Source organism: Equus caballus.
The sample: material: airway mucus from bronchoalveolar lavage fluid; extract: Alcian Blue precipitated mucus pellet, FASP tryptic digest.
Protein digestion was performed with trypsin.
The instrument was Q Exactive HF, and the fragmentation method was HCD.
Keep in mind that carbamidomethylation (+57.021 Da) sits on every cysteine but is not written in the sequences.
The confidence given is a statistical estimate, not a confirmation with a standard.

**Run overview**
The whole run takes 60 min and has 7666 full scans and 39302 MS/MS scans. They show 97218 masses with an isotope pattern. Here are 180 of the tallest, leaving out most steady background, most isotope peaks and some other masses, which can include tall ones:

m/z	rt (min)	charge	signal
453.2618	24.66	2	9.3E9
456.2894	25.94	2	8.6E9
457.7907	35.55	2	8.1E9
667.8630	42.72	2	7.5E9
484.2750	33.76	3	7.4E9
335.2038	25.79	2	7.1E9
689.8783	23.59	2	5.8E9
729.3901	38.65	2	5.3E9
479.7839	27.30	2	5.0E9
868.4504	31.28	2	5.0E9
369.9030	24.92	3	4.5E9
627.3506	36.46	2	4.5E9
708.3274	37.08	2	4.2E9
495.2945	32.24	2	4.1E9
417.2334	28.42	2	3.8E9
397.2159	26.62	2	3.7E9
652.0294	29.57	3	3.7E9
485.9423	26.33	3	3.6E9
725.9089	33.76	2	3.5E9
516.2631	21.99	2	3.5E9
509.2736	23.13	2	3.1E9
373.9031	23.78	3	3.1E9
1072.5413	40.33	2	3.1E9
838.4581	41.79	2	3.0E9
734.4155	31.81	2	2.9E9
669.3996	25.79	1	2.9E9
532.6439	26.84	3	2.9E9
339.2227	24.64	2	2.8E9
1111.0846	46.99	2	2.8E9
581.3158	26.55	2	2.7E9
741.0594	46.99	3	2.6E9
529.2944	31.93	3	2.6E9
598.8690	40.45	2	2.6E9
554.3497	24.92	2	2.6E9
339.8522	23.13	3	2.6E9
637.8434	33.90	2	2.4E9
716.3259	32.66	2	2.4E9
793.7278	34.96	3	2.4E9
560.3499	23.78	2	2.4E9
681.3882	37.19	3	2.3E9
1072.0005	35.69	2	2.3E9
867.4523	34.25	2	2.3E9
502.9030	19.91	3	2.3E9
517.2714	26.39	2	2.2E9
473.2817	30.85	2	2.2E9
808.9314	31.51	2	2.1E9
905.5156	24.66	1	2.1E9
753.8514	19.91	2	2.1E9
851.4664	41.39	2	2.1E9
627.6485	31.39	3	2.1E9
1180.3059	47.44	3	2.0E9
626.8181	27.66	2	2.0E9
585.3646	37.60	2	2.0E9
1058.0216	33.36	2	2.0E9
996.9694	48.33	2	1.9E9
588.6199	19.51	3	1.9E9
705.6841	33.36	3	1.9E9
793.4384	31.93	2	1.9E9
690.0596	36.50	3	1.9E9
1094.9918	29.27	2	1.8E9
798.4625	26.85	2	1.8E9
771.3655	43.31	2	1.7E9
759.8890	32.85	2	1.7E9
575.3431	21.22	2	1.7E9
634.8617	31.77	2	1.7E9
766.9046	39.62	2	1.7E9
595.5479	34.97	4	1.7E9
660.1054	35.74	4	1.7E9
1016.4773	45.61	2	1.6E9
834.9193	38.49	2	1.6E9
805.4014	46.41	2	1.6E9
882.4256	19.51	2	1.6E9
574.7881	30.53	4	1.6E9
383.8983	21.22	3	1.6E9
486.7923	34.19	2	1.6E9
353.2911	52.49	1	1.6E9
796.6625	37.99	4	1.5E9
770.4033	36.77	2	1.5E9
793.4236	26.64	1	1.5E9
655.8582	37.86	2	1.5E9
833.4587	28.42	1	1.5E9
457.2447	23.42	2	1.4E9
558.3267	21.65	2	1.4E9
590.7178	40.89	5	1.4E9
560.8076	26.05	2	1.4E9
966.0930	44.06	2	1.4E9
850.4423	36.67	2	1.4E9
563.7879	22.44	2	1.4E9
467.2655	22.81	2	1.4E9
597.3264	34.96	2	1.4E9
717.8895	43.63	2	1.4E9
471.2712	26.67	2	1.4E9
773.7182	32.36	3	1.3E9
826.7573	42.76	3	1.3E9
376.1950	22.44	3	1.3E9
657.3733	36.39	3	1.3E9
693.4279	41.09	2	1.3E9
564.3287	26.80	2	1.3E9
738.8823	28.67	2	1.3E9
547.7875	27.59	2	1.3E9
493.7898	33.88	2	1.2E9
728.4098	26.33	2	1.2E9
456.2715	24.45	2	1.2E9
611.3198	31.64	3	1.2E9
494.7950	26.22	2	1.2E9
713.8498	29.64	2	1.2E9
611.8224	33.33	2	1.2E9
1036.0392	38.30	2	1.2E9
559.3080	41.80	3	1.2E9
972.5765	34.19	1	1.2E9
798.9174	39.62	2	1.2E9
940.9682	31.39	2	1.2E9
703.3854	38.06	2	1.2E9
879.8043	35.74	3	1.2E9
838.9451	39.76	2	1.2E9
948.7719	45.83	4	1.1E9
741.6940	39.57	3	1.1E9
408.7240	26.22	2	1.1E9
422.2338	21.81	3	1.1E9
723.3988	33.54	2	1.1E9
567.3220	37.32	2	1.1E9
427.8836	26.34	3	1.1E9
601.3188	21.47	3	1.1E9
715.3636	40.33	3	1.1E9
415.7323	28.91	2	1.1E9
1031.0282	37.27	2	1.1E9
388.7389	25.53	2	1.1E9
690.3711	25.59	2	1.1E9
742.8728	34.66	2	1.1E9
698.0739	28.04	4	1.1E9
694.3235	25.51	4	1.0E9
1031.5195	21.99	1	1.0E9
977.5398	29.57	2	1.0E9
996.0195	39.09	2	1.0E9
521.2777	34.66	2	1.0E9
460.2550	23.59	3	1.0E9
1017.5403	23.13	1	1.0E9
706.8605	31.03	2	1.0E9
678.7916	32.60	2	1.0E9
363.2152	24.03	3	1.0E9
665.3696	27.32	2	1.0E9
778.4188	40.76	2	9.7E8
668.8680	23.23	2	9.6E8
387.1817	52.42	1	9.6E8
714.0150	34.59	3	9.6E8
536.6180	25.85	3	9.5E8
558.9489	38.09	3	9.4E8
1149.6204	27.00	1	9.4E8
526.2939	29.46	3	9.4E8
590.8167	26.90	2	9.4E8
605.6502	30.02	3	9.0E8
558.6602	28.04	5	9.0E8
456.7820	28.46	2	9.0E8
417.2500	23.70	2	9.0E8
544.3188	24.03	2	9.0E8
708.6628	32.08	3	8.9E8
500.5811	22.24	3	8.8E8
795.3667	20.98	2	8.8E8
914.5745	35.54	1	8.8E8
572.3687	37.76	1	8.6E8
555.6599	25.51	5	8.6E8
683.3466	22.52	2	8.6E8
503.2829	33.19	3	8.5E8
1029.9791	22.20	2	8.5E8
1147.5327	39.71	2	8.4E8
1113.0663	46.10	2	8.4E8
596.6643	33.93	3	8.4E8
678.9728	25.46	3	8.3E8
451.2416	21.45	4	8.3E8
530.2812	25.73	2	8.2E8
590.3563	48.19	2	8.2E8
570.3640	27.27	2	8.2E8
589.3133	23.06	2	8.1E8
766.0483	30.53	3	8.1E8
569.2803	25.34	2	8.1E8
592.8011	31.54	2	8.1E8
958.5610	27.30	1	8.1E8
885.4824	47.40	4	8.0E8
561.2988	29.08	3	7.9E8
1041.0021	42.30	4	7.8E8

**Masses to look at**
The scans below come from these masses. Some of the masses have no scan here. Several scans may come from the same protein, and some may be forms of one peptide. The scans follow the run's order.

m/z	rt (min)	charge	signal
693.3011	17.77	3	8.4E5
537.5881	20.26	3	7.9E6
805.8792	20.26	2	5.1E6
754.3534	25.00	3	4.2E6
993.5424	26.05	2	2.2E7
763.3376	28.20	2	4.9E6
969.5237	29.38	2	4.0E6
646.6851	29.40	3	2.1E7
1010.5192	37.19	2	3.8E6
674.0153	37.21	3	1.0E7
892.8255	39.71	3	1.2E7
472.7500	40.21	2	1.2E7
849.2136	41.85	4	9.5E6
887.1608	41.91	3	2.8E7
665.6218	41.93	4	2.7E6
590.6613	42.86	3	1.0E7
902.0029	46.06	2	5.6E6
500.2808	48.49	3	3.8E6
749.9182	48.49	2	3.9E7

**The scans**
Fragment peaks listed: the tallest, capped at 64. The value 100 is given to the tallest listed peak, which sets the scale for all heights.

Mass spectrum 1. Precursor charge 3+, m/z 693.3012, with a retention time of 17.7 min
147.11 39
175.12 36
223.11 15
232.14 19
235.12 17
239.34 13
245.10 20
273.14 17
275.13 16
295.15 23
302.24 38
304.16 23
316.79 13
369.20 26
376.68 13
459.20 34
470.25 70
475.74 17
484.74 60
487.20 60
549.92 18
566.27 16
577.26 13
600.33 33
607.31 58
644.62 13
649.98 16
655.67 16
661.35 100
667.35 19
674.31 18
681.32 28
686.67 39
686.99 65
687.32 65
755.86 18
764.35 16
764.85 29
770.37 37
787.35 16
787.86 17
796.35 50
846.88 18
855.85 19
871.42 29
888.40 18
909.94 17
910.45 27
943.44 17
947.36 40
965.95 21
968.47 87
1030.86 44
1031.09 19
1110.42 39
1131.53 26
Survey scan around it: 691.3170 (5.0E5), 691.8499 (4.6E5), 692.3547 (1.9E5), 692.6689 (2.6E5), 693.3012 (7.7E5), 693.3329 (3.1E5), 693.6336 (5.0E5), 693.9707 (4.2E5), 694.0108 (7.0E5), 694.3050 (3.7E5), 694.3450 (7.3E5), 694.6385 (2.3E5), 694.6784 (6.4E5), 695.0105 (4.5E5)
Sequences that fit:
* DAYHPM(ox)SEYPTYHTHGR (prob. 99%)
From: Mucin-1 (MUC1, A0A9L0TKZ3)
Assigned peaks: 968.47 y(8), 470.25 y(4), 487.20 b(4), 484.74 y(8)^2, 607.31 y(5), 796.35 y(13)^2, 947.36 b(8), 1110.42 b(9), 770.37 y(6), 175.12 y(1), 459.20 a(4), 871.42 y(7), 1131.53 y(9), 369.20 y(3), 304.16 y(5)^2, 295.15 y(5)-H2O^2, 245.10 PM(ox) internal, 232.14 y(2), 674.31 y(11)^2, 235.12 HP internal, 475.74 y(8)-H2O^2, 787.35 y(13)-H2O^2, 566.27 y(9)^2, 376.68 y(6)-H2O^2

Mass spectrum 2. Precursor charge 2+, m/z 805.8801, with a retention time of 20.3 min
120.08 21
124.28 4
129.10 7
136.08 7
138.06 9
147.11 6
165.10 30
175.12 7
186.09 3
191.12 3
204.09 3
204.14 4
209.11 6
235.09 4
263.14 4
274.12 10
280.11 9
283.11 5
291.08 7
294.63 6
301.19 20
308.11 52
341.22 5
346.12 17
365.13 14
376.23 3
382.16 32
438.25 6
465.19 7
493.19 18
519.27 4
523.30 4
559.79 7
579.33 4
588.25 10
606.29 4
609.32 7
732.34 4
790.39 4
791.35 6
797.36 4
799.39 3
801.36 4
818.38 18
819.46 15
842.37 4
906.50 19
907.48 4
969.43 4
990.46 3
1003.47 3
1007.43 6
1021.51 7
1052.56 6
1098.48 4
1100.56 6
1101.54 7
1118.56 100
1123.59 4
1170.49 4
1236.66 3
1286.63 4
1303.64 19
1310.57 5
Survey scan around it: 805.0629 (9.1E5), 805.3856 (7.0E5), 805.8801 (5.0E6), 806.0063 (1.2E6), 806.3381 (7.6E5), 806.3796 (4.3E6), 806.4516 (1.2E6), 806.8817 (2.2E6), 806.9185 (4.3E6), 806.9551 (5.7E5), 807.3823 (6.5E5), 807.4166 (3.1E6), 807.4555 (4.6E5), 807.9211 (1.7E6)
Sequences that fit:
* FCGQPDSPLGNHPGK (prob. 99%)
From: Complement C1r subcomponent (C1R, F6Z5L1)
Assigned peaks: 1118.56 y(11), 308.11 b(2), 120.08 Imm-F, 301.19 y(3), 1303.64 y(13), 493.19 b(4), 346.12 CGQ internal, 819.46 y(8), 365.13 b(3), 280.11 a(2), 609.32 y(6), 129.10 y(1)-H2O, 1101.54 y(11)-NH3, 465.19 a(4), 1021.51 y(10), 559.79 y(11)^2, 1100.56 y(11)-H2O, 147.11 y(1), 438.25 y(4), 1310.57 b(12), 204.14 y(2), 797.36 parent-NH3^2, 732.34 y(14)^2, 519.27 PLGNH internal, 186.09 GQ internal

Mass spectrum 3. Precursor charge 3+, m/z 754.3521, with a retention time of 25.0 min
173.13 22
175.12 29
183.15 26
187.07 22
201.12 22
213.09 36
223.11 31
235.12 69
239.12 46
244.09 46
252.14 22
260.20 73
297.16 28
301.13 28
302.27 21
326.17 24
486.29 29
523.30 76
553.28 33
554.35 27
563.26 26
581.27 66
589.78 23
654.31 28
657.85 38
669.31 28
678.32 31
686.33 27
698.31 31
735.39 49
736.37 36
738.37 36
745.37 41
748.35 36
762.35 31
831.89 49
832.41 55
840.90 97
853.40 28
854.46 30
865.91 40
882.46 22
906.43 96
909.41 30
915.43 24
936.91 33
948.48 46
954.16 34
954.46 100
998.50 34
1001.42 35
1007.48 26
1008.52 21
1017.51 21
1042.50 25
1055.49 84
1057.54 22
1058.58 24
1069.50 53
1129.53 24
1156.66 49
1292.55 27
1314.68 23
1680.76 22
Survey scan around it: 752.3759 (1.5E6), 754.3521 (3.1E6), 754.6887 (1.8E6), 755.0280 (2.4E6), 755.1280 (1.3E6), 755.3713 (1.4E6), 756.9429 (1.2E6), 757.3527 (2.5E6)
Sequences that fit:
* AN(deam)GVTHPIDYHTTDYADEIK (prob. 98%)
From: Synaptic vesicle membrane protein VAT-1 homolog (VAT1, F6XC16)
Assigned peaks: 840.90 y(14)^2, 906.43 b(9), 1055.49 y(9), 260.20 y(2), 581.27 b(6), 1069.50 b(10), 831.89 y(14)-H2O^2, 244.09 b(3), 748.35 parent-H2O^3, 738.37 y(6), 1001.42 b(18)^2, 936.91 b(17)^2, 553.28 a(6), 762.35 b(14)^2, 678.32 b(7), 909.41 y(15)^2, 669.31 y(11)-H2O^2, 654.31 b(12)^2, 853.40 y(7), 563.26 b(6)-H2O, 326.17 PID internal, 1680.76 y(14), 187.07 b(2)

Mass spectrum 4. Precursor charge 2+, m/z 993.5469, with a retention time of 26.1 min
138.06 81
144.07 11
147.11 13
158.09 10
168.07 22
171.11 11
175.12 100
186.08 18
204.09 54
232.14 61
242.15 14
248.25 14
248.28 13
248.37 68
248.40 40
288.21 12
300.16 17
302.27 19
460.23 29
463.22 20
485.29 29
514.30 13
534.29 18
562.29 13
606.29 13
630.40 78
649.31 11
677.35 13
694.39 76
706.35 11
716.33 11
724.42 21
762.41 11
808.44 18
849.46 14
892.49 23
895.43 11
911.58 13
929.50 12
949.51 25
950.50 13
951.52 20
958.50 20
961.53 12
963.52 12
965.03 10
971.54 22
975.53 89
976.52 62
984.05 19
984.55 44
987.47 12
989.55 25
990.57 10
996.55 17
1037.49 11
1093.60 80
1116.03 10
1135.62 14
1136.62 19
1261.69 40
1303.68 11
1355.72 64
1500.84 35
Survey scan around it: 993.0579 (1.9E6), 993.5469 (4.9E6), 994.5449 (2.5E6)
Sequences that fit:
* LQSRPAAPPAPGPDQLTLR via the M+1 peak (prob. 85%)
From: Synaptic vesicle membrane protein VAT-1 homolog (VAT1, F6XC16)
Assigned peaks: 175.12 y(1), 630.40 y(5), 1355.72 b(14), 984.55 parent-NH3^2, 1261.69 y(12), 1500.84 y(15), 485.29 b(4), 989.55 b(10), 971.54 b(10)-H2O, 724.42 b(7), 984.05 parent-H2O^2, 996.55 y(9), 242.15 b(2), 849.46 b(17)^2, 288.21 y(2), 158.09 y(1)-NH3

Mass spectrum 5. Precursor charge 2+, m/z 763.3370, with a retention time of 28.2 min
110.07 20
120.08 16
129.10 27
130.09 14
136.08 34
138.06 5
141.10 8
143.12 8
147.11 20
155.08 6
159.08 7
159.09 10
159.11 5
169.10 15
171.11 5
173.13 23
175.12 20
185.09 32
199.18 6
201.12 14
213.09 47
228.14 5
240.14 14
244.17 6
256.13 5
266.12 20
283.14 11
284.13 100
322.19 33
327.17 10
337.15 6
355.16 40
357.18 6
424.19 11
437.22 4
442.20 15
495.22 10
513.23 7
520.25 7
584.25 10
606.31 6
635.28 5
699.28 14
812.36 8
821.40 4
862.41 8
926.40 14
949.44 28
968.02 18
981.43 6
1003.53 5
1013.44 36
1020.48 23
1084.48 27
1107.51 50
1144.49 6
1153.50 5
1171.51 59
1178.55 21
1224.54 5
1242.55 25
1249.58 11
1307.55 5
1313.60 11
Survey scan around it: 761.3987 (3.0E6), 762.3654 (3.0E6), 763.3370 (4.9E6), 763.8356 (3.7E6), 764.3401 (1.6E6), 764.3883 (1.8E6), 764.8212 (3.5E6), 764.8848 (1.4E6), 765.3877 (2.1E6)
Sequences that fit:
* DPAASASNLDM(ox)DFR (prob. 99%)
From: Phospholipid transfer protein (PLTP, F7CR03)
Assigned peaks: 284.13 b(3), 1171.51 y(10), 1107.51 y(10)-CH4SO, 213.09 b(2), 355.16 b(4), 1013.44 y(8), 322.19 y(2), 185.09 a(2), 949.44 y(8)-CH4SO, 1084.48 y(9), 1242.55 y(11), 1020.48 y(9)-CH4SO, 1178.55 y(11)-CH4SO, 175.12 y(1), 266.12 b(3)-H2O, 120.08 Imm-F, 442.20 b(5), 169.10 PA internal, 699.28 y(5), 926.40 y(7), 240.14 PAA internal, 1313.60 y(12), 424.19 b(5)-H2O, 1249.58 y(12)-CH4SO, 495.22 b(6)-H2O, 327.17 a(4), 584.25 y(4), 141.10 PA-CO internal, 812.36 y(6), 862.41 y(7)-CH4SO, 513.23 b(6), 159.08 AS internal, 520.25 y(4)-CH4SO, 337.15 b(4)-H2O, 1153.50 y(10)-H2O, 256.13 a(3), 635.28 y(5)-CH4SO, 1224.54 y(11)-H2O, 228.14 NL internal, 437.22 y(3)

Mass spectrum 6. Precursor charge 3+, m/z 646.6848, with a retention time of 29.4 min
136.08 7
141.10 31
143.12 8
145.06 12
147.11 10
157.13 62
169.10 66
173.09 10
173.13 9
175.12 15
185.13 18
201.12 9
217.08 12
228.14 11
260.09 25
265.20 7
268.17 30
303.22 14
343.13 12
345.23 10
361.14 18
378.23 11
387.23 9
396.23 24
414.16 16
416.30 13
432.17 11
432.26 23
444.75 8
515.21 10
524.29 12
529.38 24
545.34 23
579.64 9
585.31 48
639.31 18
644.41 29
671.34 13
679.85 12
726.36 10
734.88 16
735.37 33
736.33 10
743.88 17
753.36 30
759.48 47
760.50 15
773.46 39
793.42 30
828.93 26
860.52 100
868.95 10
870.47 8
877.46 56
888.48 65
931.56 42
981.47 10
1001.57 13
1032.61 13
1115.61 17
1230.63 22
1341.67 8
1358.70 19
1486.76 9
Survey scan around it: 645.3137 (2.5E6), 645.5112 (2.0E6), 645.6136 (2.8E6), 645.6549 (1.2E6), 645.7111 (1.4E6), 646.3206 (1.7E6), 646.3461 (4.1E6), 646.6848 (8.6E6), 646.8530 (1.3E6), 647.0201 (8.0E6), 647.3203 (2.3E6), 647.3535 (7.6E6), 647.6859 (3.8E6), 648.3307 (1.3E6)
Sequences that fit:
* ALPAVQQDNLDEDLIRK (prob. 99%)
From: Ubiquitin-like modifier-activating enzyme 1 (UBA1, A0A9L0SGW6)
Assigned peaks: 169.10 PA internal, 888.48 y(7), 157.13 a(2), 877.46 y(15)^2, 585.31 y(15)^3, 773.46 y(6), 735.37 y(12)-NH3^2, 141.10 PA-CO internal, 793.42 y(13)^2, 268.17 PAV internal, 644.41 y(5), 828.93 y(14)^2, 529.38 y(4), 396.23 PAVQ internal, 1230.63 y(10), 1358.70 y(11), 185.13 b(2), 639.31 PAVQQD internal, 743.88 y(12)^2, 1115.61 y(9), 734.88 y(12)-H2O^2, 303.22 y(2), 671.34 y(11)-NH3^2, 1001.57 y(8), 416.30 y(3), 524.29 PAVQQ internal, 679.85 y(11)^2, 228.14 VQ internal, 378.23 y(6)-H2O^2, 147.11 y(1), 868.95 y(15)-NH3^2, 1486.76 y(12), 387.23 y(6)^2, 870.47 y(7)-H2O, 444.75 y(7)^2, 1341.67 y(11)-NH3, 265.20 y(4)^2

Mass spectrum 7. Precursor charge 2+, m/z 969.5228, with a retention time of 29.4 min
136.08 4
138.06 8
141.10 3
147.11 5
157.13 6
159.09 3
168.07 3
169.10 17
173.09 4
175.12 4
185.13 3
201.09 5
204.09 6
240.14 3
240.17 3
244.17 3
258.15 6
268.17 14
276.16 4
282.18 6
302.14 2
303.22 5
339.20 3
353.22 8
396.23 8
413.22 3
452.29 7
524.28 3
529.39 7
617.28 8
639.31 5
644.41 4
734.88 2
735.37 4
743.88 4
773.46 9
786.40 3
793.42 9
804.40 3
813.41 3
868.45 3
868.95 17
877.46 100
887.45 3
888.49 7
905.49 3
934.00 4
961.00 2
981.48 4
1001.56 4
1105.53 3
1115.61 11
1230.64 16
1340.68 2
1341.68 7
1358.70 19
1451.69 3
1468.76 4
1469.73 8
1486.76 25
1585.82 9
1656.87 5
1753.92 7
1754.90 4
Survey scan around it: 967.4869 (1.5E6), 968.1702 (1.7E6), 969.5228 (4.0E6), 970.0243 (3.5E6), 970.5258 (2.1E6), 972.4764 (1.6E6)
Same neutral mass as scan 6, at another charge and at about the same time. The peaks in common include that scan's y(8), y(9), y(10), y(11), y(12), y(12)^2, y(13)^2 and y(15)^2.
Sequences that fit:
* ALPAVQQDNLDEDLIRK (prob. 99%)
From: Ubiquitin-like modifier-activating enzyme 1 (UBA1, A0A9L0SGW6)
Assigned peaks: 877.46 y(15)^2, 1486.76 y(12), 1358.70 y(11), 868.95 y(15)-NH3^2, 169.10 PA internal, 1230.64 y(10), 268.17 PAV internal, 1115.61 y(9), 793.42 y(13)^2, 773.46 y(6), 1585.82 y(13), 353.22 b(4), 1469.73 y(12)-NH3, 396.23 PAVQ internal, 1341.68 y(11)-NH3, 888.49 y(7), 529.39 y(4), 1753.92 y(15), 452.29 b(5), 282.18 b(3), 157.13 a(2), 147.11 y(1), 1656.87 y(14), 303.22 y(2), 639.31 PAVQQD internal, 934.00 y(16)^2, 743.88 y(12)^2, 1468.76 y(12)-H2O, 735.37 y(12)-NH3^2, 644.41 y(5), 1001.56 y(8), 868.45 y(15)-H2O^2, 141.10 PA-CO internal, 524.28 PAVQQ internal, 185.13 b(2), 1340.68 y(11)-H2O, 734.88 y(12)-H2O^2

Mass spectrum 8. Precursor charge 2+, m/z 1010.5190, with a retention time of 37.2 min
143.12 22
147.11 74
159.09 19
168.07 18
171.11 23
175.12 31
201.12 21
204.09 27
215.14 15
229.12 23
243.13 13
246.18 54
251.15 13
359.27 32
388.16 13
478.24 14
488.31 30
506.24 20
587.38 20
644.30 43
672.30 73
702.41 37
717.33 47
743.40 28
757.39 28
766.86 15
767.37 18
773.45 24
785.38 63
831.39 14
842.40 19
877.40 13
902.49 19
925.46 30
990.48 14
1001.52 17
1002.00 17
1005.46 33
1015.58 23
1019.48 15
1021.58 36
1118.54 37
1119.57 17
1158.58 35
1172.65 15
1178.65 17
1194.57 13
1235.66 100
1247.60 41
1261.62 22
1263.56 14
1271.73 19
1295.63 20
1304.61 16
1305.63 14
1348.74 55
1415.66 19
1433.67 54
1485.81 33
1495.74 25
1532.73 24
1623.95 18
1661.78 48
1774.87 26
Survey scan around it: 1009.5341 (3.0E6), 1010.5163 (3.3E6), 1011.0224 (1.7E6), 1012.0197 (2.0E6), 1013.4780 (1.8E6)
Sequences that fit:
* AVCGFHLGYLEGEVELVK (prob. 99%)
From: Synaptic vesicle membrane protein VAT-1 homolog (VAT1, F6XC16)
Assigned peaks: 1235.66 y(11), 147.11 y(1), 672.30 b(6), 785.38 b(7), 1348.74 y(12), 1433.67 b(13), 246.18 y(2), 1661.78 b(15), 717.33 b(13)^2, 644.30 a(6), 1247.60 b(11), 1118.54 b(10), 1005.46 b(9), 1485.81 y(13), 359.27 y(3), 925.46 y(16)^2, 488.31 y(4), 743.40 y(13)^2, 757.39 a(7), 1774.87 b(16), 1532.73 b(14), 773.45 y(7), 1015.58 y(9), 171.11 b(2), 229.12 EV internal, 143.12 a(2), 201.12 EV-CO internal, 587.38 y(5), 1415.66 b(13)-H2O, 842.40 b(8), 902.49 y(8), 767.37 b(7)-H2O, 1178.65 y(10), 1002.00 parent-NH3^2, 1001.52 parent-H2O^2, 1304.61 b(12), 215.14 LE-CO internal, 766.86 b(14)^2, 831.39 b(15)^2, 251.15 HL internal, 243.13 LE internal, 388.16 b(4)

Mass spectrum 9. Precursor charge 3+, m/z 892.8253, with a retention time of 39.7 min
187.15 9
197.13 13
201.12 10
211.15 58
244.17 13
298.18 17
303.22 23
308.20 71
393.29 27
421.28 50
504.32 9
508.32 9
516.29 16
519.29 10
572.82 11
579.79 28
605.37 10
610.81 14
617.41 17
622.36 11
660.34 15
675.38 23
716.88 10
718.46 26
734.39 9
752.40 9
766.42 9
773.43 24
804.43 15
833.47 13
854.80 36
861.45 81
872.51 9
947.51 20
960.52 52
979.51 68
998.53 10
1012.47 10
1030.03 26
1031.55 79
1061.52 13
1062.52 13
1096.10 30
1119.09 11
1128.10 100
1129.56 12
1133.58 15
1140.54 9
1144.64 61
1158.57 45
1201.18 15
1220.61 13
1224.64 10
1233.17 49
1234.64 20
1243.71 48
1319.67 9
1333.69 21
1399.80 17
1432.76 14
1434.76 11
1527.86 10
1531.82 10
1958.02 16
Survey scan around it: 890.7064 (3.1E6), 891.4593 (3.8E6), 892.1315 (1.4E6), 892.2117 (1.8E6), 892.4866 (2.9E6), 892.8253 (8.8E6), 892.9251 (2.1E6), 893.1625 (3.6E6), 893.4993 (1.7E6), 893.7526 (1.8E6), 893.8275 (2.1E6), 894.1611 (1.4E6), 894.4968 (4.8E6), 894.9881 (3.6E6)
Sequences that fit:
* LPPLPVTP(ox)GMEGAGVVIAVGEGVTDRK via the M+1 peak (prob. 60%)
* LPPLPVTPGM(ox)EGAGVVIAVGEGVTDRK via the M+1 peak (prob. 40%)
From: Synaptic vesicle membrane protein VAT-1 homolog (VAT1, F6XC16)
Assigned peaks under the best match: 1128.10 y(23)^2, 861.45 y(8), 1031.55 y(10), 308.20 b(3), 979.51 y(20)^2, 1144.64 y(11), 211.15 b(2), 960.52 y(9), 421.28 b(4), 1233.17 y(25)^2, 1243.71 y(12), 854.80 y(26)^3, 393.29 a(4), 1030.03 y(21)^2, 718.46 b(7), 675.38 y(6), 303.22 y(2), 1333.69 b(14), 617.41 b(6), 1399.80 y(14), 298.18 PVT internal, 1958.02 y(20), 516.29 y(10)^2, 804.43 y(7), 1432.76 b(15), 197.13 PV internal, 1119.09 y(23)-H2O^2, 622.36 y(12)^2, 572.82 y(11)^2, 519.29 y(4), 201.12 VT internal, 1527.86 y(16), 1531.82 b(16), 1224.64 y(25)-NH3^2, 508.32 PLPVT internal, 504.32 PPLPV internal

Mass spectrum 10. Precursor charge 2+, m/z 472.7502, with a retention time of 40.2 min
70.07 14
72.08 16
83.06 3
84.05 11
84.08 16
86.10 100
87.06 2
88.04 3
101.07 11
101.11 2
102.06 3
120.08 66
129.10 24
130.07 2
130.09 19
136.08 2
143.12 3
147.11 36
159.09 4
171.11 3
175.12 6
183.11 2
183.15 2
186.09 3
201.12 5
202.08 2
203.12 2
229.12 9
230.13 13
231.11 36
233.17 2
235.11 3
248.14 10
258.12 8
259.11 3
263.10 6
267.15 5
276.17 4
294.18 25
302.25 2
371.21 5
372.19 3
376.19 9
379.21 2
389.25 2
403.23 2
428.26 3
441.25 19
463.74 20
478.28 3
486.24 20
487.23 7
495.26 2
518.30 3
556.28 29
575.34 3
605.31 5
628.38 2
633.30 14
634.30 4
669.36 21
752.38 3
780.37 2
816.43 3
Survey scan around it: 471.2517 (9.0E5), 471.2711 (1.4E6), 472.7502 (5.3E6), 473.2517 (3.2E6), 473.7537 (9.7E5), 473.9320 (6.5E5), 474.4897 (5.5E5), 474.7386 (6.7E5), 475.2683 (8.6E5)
Sequences that fit:
* QFLDFFK (prob. 99%)
From: Ubiquitin-like modifier-activating enzyme 1 (UBA1, A0A9L0SGW6)
Assigned peaks: 86.10 Imm-L/I, 120.08 Imm-F, 147.11 y(1), 556.28 y(4), 294.18 y(2), 129.10 y(1)-H2O, 669.36 y(5), 486.24 b(4)-H2O, 463.74 parent-H2O^2, 130.09 y(1)-NH3, 441.25 y(3), 84.08 Imm-K-NH3, 633.30 b(5)-H2O, 84.05 Imm-Q-NH3, 101.07 a(1), 248.14 a(2), 229.12 LD internal, 376.19 FLD internal, 258.12 b(2)-H2O, 263.10 DF internal, 201.12 LD-CO internal, 371.21 b(3)-H2O, 276.17 y(2)-H2O, 259.11 b(2)-NH3, 372.19 b(3)-NH3, 235.11 DF-CO internal, 88.04 Imm-D, 816.43 y(6), 780.37 b(6)-H2O, 101.11 Imm-K

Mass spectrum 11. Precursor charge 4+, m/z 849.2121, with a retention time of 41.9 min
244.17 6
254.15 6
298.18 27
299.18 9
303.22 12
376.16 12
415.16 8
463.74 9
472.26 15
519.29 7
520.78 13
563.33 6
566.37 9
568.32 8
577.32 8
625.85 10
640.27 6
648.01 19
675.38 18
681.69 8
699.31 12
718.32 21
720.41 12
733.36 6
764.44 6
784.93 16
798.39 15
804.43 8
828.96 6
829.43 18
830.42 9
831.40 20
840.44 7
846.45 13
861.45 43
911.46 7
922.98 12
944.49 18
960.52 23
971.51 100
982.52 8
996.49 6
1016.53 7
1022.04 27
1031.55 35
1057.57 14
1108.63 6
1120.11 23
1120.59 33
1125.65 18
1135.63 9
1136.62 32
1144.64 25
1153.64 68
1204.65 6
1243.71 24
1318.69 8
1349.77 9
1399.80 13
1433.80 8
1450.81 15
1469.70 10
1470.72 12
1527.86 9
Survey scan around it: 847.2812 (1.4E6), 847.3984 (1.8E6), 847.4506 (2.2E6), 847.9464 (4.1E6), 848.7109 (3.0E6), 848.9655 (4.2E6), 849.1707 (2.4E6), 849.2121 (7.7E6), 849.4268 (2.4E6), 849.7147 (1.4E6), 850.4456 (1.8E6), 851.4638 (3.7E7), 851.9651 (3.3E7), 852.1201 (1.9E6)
Sequences that fit:
* QGLYDRLPPLPVTPGMEGAGVVIAVGEGVTDRK via the M+2 peak (prob. 99%)
From: Synaptic vesicle membrane protein VAT-1 homolog (VAT1, F6XC16)
Assigned peaks: 971.51 y(20)^2, 1153.64 b(10), 861.45 y(8), 1031.55 y(10), 1136.62 b(10)-NH3, 1022.04 y(21)^2, 298.18 PVT internal, 1144.64 y(11), 1243.71 y(12), 960.52 y(9), 1120.11 y(23)^2, 648.01 y(20)^3, 829.43 b(7)-NH3, 675.38 y(6), 1125.65 a(10), 1450.81 b(13), 472.26 b(8)^2, 846.45 b(7), 1399.80 y(14), 520.78 b(9)^2, 922.98 y(19)^2, 303.22 y(2), 625.85 b(11)^2, 299.18 b(3), 463.74 b(8)-NH3^2, 1135.63 b(10)-H2O, 1349.77 b(12), 1527.86 y(16), 681.69 y(21)^3, 568.32 b(10)-H2O^2, 804.43 y(7), 1433.80 b(13)-NH3, 577.32 b(10)^2, 1016.53 b(20)-H2O^2, 519.29 y(4), 764.44 y(16)^2, 733.36 b(6), 828.96 y(17)^2

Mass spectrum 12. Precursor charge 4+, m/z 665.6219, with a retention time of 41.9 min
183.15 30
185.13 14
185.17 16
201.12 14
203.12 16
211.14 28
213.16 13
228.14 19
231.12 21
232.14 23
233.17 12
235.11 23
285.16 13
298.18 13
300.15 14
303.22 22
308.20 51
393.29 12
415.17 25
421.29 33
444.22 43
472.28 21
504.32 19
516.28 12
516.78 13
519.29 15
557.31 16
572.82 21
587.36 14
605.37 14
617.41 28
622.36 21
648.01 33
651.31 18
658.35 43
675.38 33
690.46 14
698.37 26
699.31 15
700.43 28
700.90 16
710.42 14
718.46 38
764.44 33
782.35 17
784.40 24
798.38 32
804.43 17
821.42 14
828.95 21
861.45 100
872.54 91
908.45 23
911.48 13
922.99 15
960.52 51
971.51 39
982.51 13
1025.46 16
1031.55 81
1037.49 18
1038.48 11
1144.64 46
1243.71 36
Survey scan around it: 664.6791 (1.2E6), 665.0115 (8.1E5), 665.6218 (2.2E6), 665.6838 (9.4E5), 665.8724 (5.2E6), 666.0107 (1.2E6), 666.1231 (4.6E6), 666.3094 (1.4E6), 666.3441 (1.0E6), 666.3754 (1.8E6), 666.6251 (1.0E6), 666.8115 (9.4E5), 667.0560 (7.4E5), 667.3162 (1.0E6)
Sequences that fit:
* LPPLPVTPGMEGAGVVIAVGEGVTDRK (prob. 99%)
From: Synaptic vesicle membrane protein VAT-1 homolog (VAT1, F6XC16)
Assigned peaks: 861.45 y(8), 872.54 b(9), 1031.55 y(10), 960.52 y(9), 308.20 b(3), 1144.64 y(11), 658.35 y(6)-NH3, 971.51 y(20)^2, 718.46 b(7), 1243.71 y(12), 764.44 y(16)^2, 648.01 y(20)^3, 675.38 y(6), 421.29 b(4), 183.15 a(2), 211.14 b(2), 617.41 b(6), 700.43 b(7)-H2O, 415.17 PGME internal, 303.22 y(2), 828.95 y(17)^2, 572.82 y(11)^2, 622.36 y(12)^2, 504.32 PPLPV internal, 228.14 AGV internal, 804.43 y(7), 185.17 VI-CO internal, 922.99 y(19)^2, 519.29 y(4), 690.46 a(7), 185.13 IA internal, 605.37 PPLPVT internal, 201.12 VT internal, 298.18 PVT internal, 213.16 VI internal, 516.78 y(10)^2+i, 285.16 GAGV internal, 516.28 y(10)^2

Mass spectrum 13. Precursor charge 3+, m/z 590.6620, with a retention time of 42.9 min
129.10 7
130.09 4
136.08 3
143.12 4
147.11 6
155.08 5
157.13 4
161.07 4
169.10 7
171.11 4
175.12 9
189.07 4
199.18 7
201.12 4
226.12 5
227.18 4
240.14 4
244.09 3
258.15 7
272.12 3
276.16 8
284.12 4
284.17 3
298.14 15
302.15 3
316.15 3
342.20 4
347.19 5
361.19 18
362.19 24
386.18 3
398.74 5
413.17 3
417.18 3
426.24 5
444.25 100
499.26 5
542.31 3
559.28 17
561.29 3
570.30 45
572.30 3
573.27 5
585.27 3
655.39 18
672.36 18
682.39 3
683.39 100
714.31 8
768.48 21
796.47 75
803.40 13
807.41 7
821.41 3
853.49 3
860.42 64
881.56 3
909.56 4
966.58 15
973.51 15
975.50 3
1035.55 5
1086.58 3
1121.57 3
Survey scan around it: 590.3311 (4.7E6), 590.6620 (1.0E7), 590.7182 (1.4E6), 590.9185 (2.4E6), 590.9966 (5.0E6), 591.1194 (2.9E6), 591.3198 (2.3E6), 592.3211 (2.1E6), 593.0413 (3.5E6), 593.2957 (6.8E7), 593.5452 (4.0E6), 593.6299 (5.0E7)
Sequences that fit:
* NRDLAILLGMLDPAEK via the M+1 peak (prob. 99%)
From: Peroxiredoxin-6 (PRDX6, F7AXI9)
Assigned peaks: 444.25 y(4), 683.39 b(6), 796.47 b(7), 860.42 y(8), 570.30 b(5), 768.48 a(7), 655.39 a(6), 672.36 y(6), 559.28 y(5), 973.51 y(9), 966.58 b(9), 298.14 PAE internal, 803.40 y(7), 276.16 y(2), 258.15 y(2)-H2O, 199.18 IL-CO internal, 169.10 PA internal, 129.10 y(1)-H2O, 147.11 y(1), 398.74 b(7)^2, 426.24 y(4)-H2O, 347.19 y(3), 499.26 b(4), 342.20 b(6)^2, 171.11 LG internal, 161.07 GM-CO internal, 189.07 GM internal, 909.56 b(8), 227.18 IL internal, 143.12 LG-CO internal, 130.09 y(1)-NH3, 284.12 DPA internal, 413.17 DPAE internal, 542.31 a(5), 302.15 LGM internal, 386.18 b(3), 417.18 GMLD internal, 1086.58 y(10), 881.56 a(8)

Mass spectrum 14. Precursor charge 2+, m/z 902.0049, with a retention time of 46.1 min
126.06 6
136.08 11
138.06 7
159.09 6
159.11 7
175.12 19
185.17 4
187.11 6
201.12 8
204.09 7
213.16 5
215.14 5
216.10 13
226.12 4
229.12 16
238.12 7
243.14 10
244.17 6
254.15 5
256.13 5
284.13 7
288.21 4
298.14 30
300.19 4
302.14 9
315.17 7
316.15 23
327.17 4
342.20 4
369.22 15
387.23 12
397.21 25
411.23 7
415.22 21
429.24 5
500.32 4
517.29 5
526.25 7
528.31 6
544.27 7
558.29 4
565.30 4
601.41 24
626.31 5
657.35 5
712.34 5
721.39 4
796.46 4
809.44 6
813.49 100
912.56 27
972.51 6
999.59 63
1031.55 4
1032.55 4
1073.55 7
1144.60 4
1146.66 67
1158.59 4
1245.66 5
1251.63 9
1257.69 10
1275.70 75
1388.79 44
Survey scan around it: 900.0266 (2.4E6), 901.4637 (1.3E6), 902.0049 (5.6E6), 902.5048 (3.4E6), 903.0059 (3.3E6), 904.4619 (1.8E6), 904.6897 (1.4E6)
Sequences that fit:
* LDSVIEFSVPDSLLIR (prob. 99%)
From: Adenylate kinase 2, mitochondrial (AK2, F6XJN4)
Assigned peaks: 813.49 y(7), 1275.70 y(11), 1146.66 y(10), 999.59 y(9), 1388.79 y(12), 298.14 b(3)-H2O, 912.56 y(8), 397.21 b(4)-H2O, 601.41 y(5), 316.15 b(3), 415.22 b(4), 175.12 y(1), 229.12 b(2), 387.23 a(4), 1257.69 y(11)-H2O, 243.14 IE internal, 302.14 DSV internal, 201.12 a(2), 159.11 SV-CO internal, 284.13 DSV-H2O internal, 187.11 SV internal, 972.51 b(9)-H2O, 528.31 b(5), 657.35 b(6), 215.14 IE-CO internal, 429.24 SVIE internal, 213.16 VI internal, 185.17 VI-CO internal, 288.21 y(2), 342.20 VIE internal, 300.19 SVI internal, 796.46 y(7)-NH3

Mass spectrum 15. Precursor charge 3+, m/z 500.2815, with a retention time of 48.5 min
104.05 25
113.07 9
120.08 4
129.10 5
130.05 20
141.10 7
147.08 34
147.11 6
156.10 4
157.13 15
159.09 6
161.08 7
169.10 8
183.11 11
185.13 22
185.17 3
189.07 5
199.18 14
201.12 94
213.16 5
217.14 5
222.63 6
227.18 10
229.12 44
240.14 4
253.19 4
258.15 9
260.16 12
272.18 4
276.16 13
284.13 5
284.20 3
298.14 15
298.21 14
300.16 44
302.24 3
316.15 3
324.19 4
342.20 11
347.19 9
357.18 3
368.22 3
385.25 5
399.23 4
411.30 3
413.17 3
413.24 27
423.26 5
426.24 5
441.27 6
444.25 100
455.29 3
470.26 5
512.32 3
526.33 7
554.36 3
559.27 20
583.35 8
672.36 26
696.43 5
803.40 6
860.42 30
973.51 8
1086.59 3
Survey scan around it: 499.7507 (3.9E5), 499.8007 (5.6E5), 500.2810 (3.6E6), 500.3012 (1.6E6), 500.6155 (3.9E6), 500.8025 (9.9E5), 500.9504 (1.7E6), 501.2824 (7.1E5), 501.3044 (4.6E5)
Sequences that fit:
* DLAILLGMLDPAEK (prob. 99%)
From: Peroxiredoxin-6 (PRDX6, F7AXI9)
Assigned peaks: 444.25 y(4), 201.12 a(2), 229.12 b(2), 300.16 b(3), 860.42 y(8), 413.24 b(4), 672.36 y(6), 104.05 Imm-M, 185.13 LA internal, 559.27 y(5), 157.13 LA-CO internal, 298.14 PAE internal, 298.21 LAI internal, 199.18 IL-CO internal, 276.16 y(2), 227.18 IL internal, 258.15 y(2)-H2O, 347.19 y(3), 973.51 y(9), 169.10 PA internal, 526.33 b(5), 161.08 GM-CO internal, 141.10 PA-CO internal, 803.40 y(7), 222.63 y(4)^2, 147.11 y(1), 189.07 GM internal, 129.10 y(1)-H2O, 426.24 y(4)-H2O, 284.13 DPA internal, 385.25 a(4), 696.43 b(7), 413.17 DPAE internal, 284.20 LLG internal, 1086.59 y(10), 411.30 LAIL internal

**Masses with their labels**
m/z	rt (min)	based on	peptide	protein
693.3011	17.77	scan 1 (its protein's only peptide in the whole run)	DAYHPM(ox)SEYPTYHTHGR	MUC1 (rests on one peptide)
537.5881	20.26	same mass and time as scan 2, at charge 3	FCGQPDSPLGNHPGK	C1R
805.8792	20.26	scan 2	FCGQPDSPLGNHPGK	C1R
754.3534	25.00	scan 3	AN(deam)GVTHPIDYHTTDYADEIK	VAT1
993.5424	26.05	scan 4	LQSRPAAPPAPGPDQLTLR via the M+1 peak	VAT1
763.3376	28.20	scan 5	DPAASASNLDM(ox)DFR	PLTP
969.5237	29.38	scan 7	ALPAVQQDNLDEDLIRK	UBA1
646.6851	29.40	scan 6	ALPAVQQDNLDEDLIRK	UBA1
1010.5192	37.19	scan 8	AVCGFHLGYLEGEVELVK	VAT1
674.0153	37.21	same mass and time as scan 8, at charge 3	AVCGFHLGYLEGEVELVK	VAT1
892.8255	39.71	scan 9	LPPLPVTP(ox)GMEGAGVVIAVGEGVTDRK via the M+1 peak (site uncertain)	VAT1
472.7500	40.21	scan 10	QFLDFFK	UBA1
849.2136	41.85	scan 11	QGLYDRLPPLPVTPGMEGAGVVIAVGEGVTDRK via the M+2 peak	VAT1
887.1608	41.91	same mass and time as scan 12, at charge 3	LPPLPVTPGMEGAGVVIAVGEGVTDRK	VAT1
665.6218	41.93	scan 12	LPPLPVTPGMEGAGVVIAVGEGVTDRK	VAT1
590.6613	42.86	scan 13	NRDLAILLGMLDPAEK via the M+1 peak	PRDX6
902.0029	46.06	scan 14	LDSVIEFSVPDSLLIR	AK2
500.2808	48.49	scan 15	DLAILLGMLDPAEK	PRDX6
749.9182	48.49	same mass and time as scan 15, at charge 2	DLAILLGMLDPAEK	PRDX6

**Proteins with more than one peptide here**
- Scans 3, 4, 8, 9, 11 and 12: 5 peptides of Synaptic vesicle membrane protein VAT-1 homolog (VAT1, F6XC16). These scans cover residues 71-89, 104-136, 238-257 and 329-346 of its 422 residues.
- Scans 6, 7 and 10: 2 peptides of Ubiquitin-like modifier-activating enzyme 1 (UBA1, A0A9L0SGW6). These scans cover residues 329-345 and 934-940 of its 1018 residues.
- Scans 13 and 15: 2 peptides of Peroxiredoxin-6 (PRDX6, F7AXI9). These scans cover residues 116-131 of its 233 residues.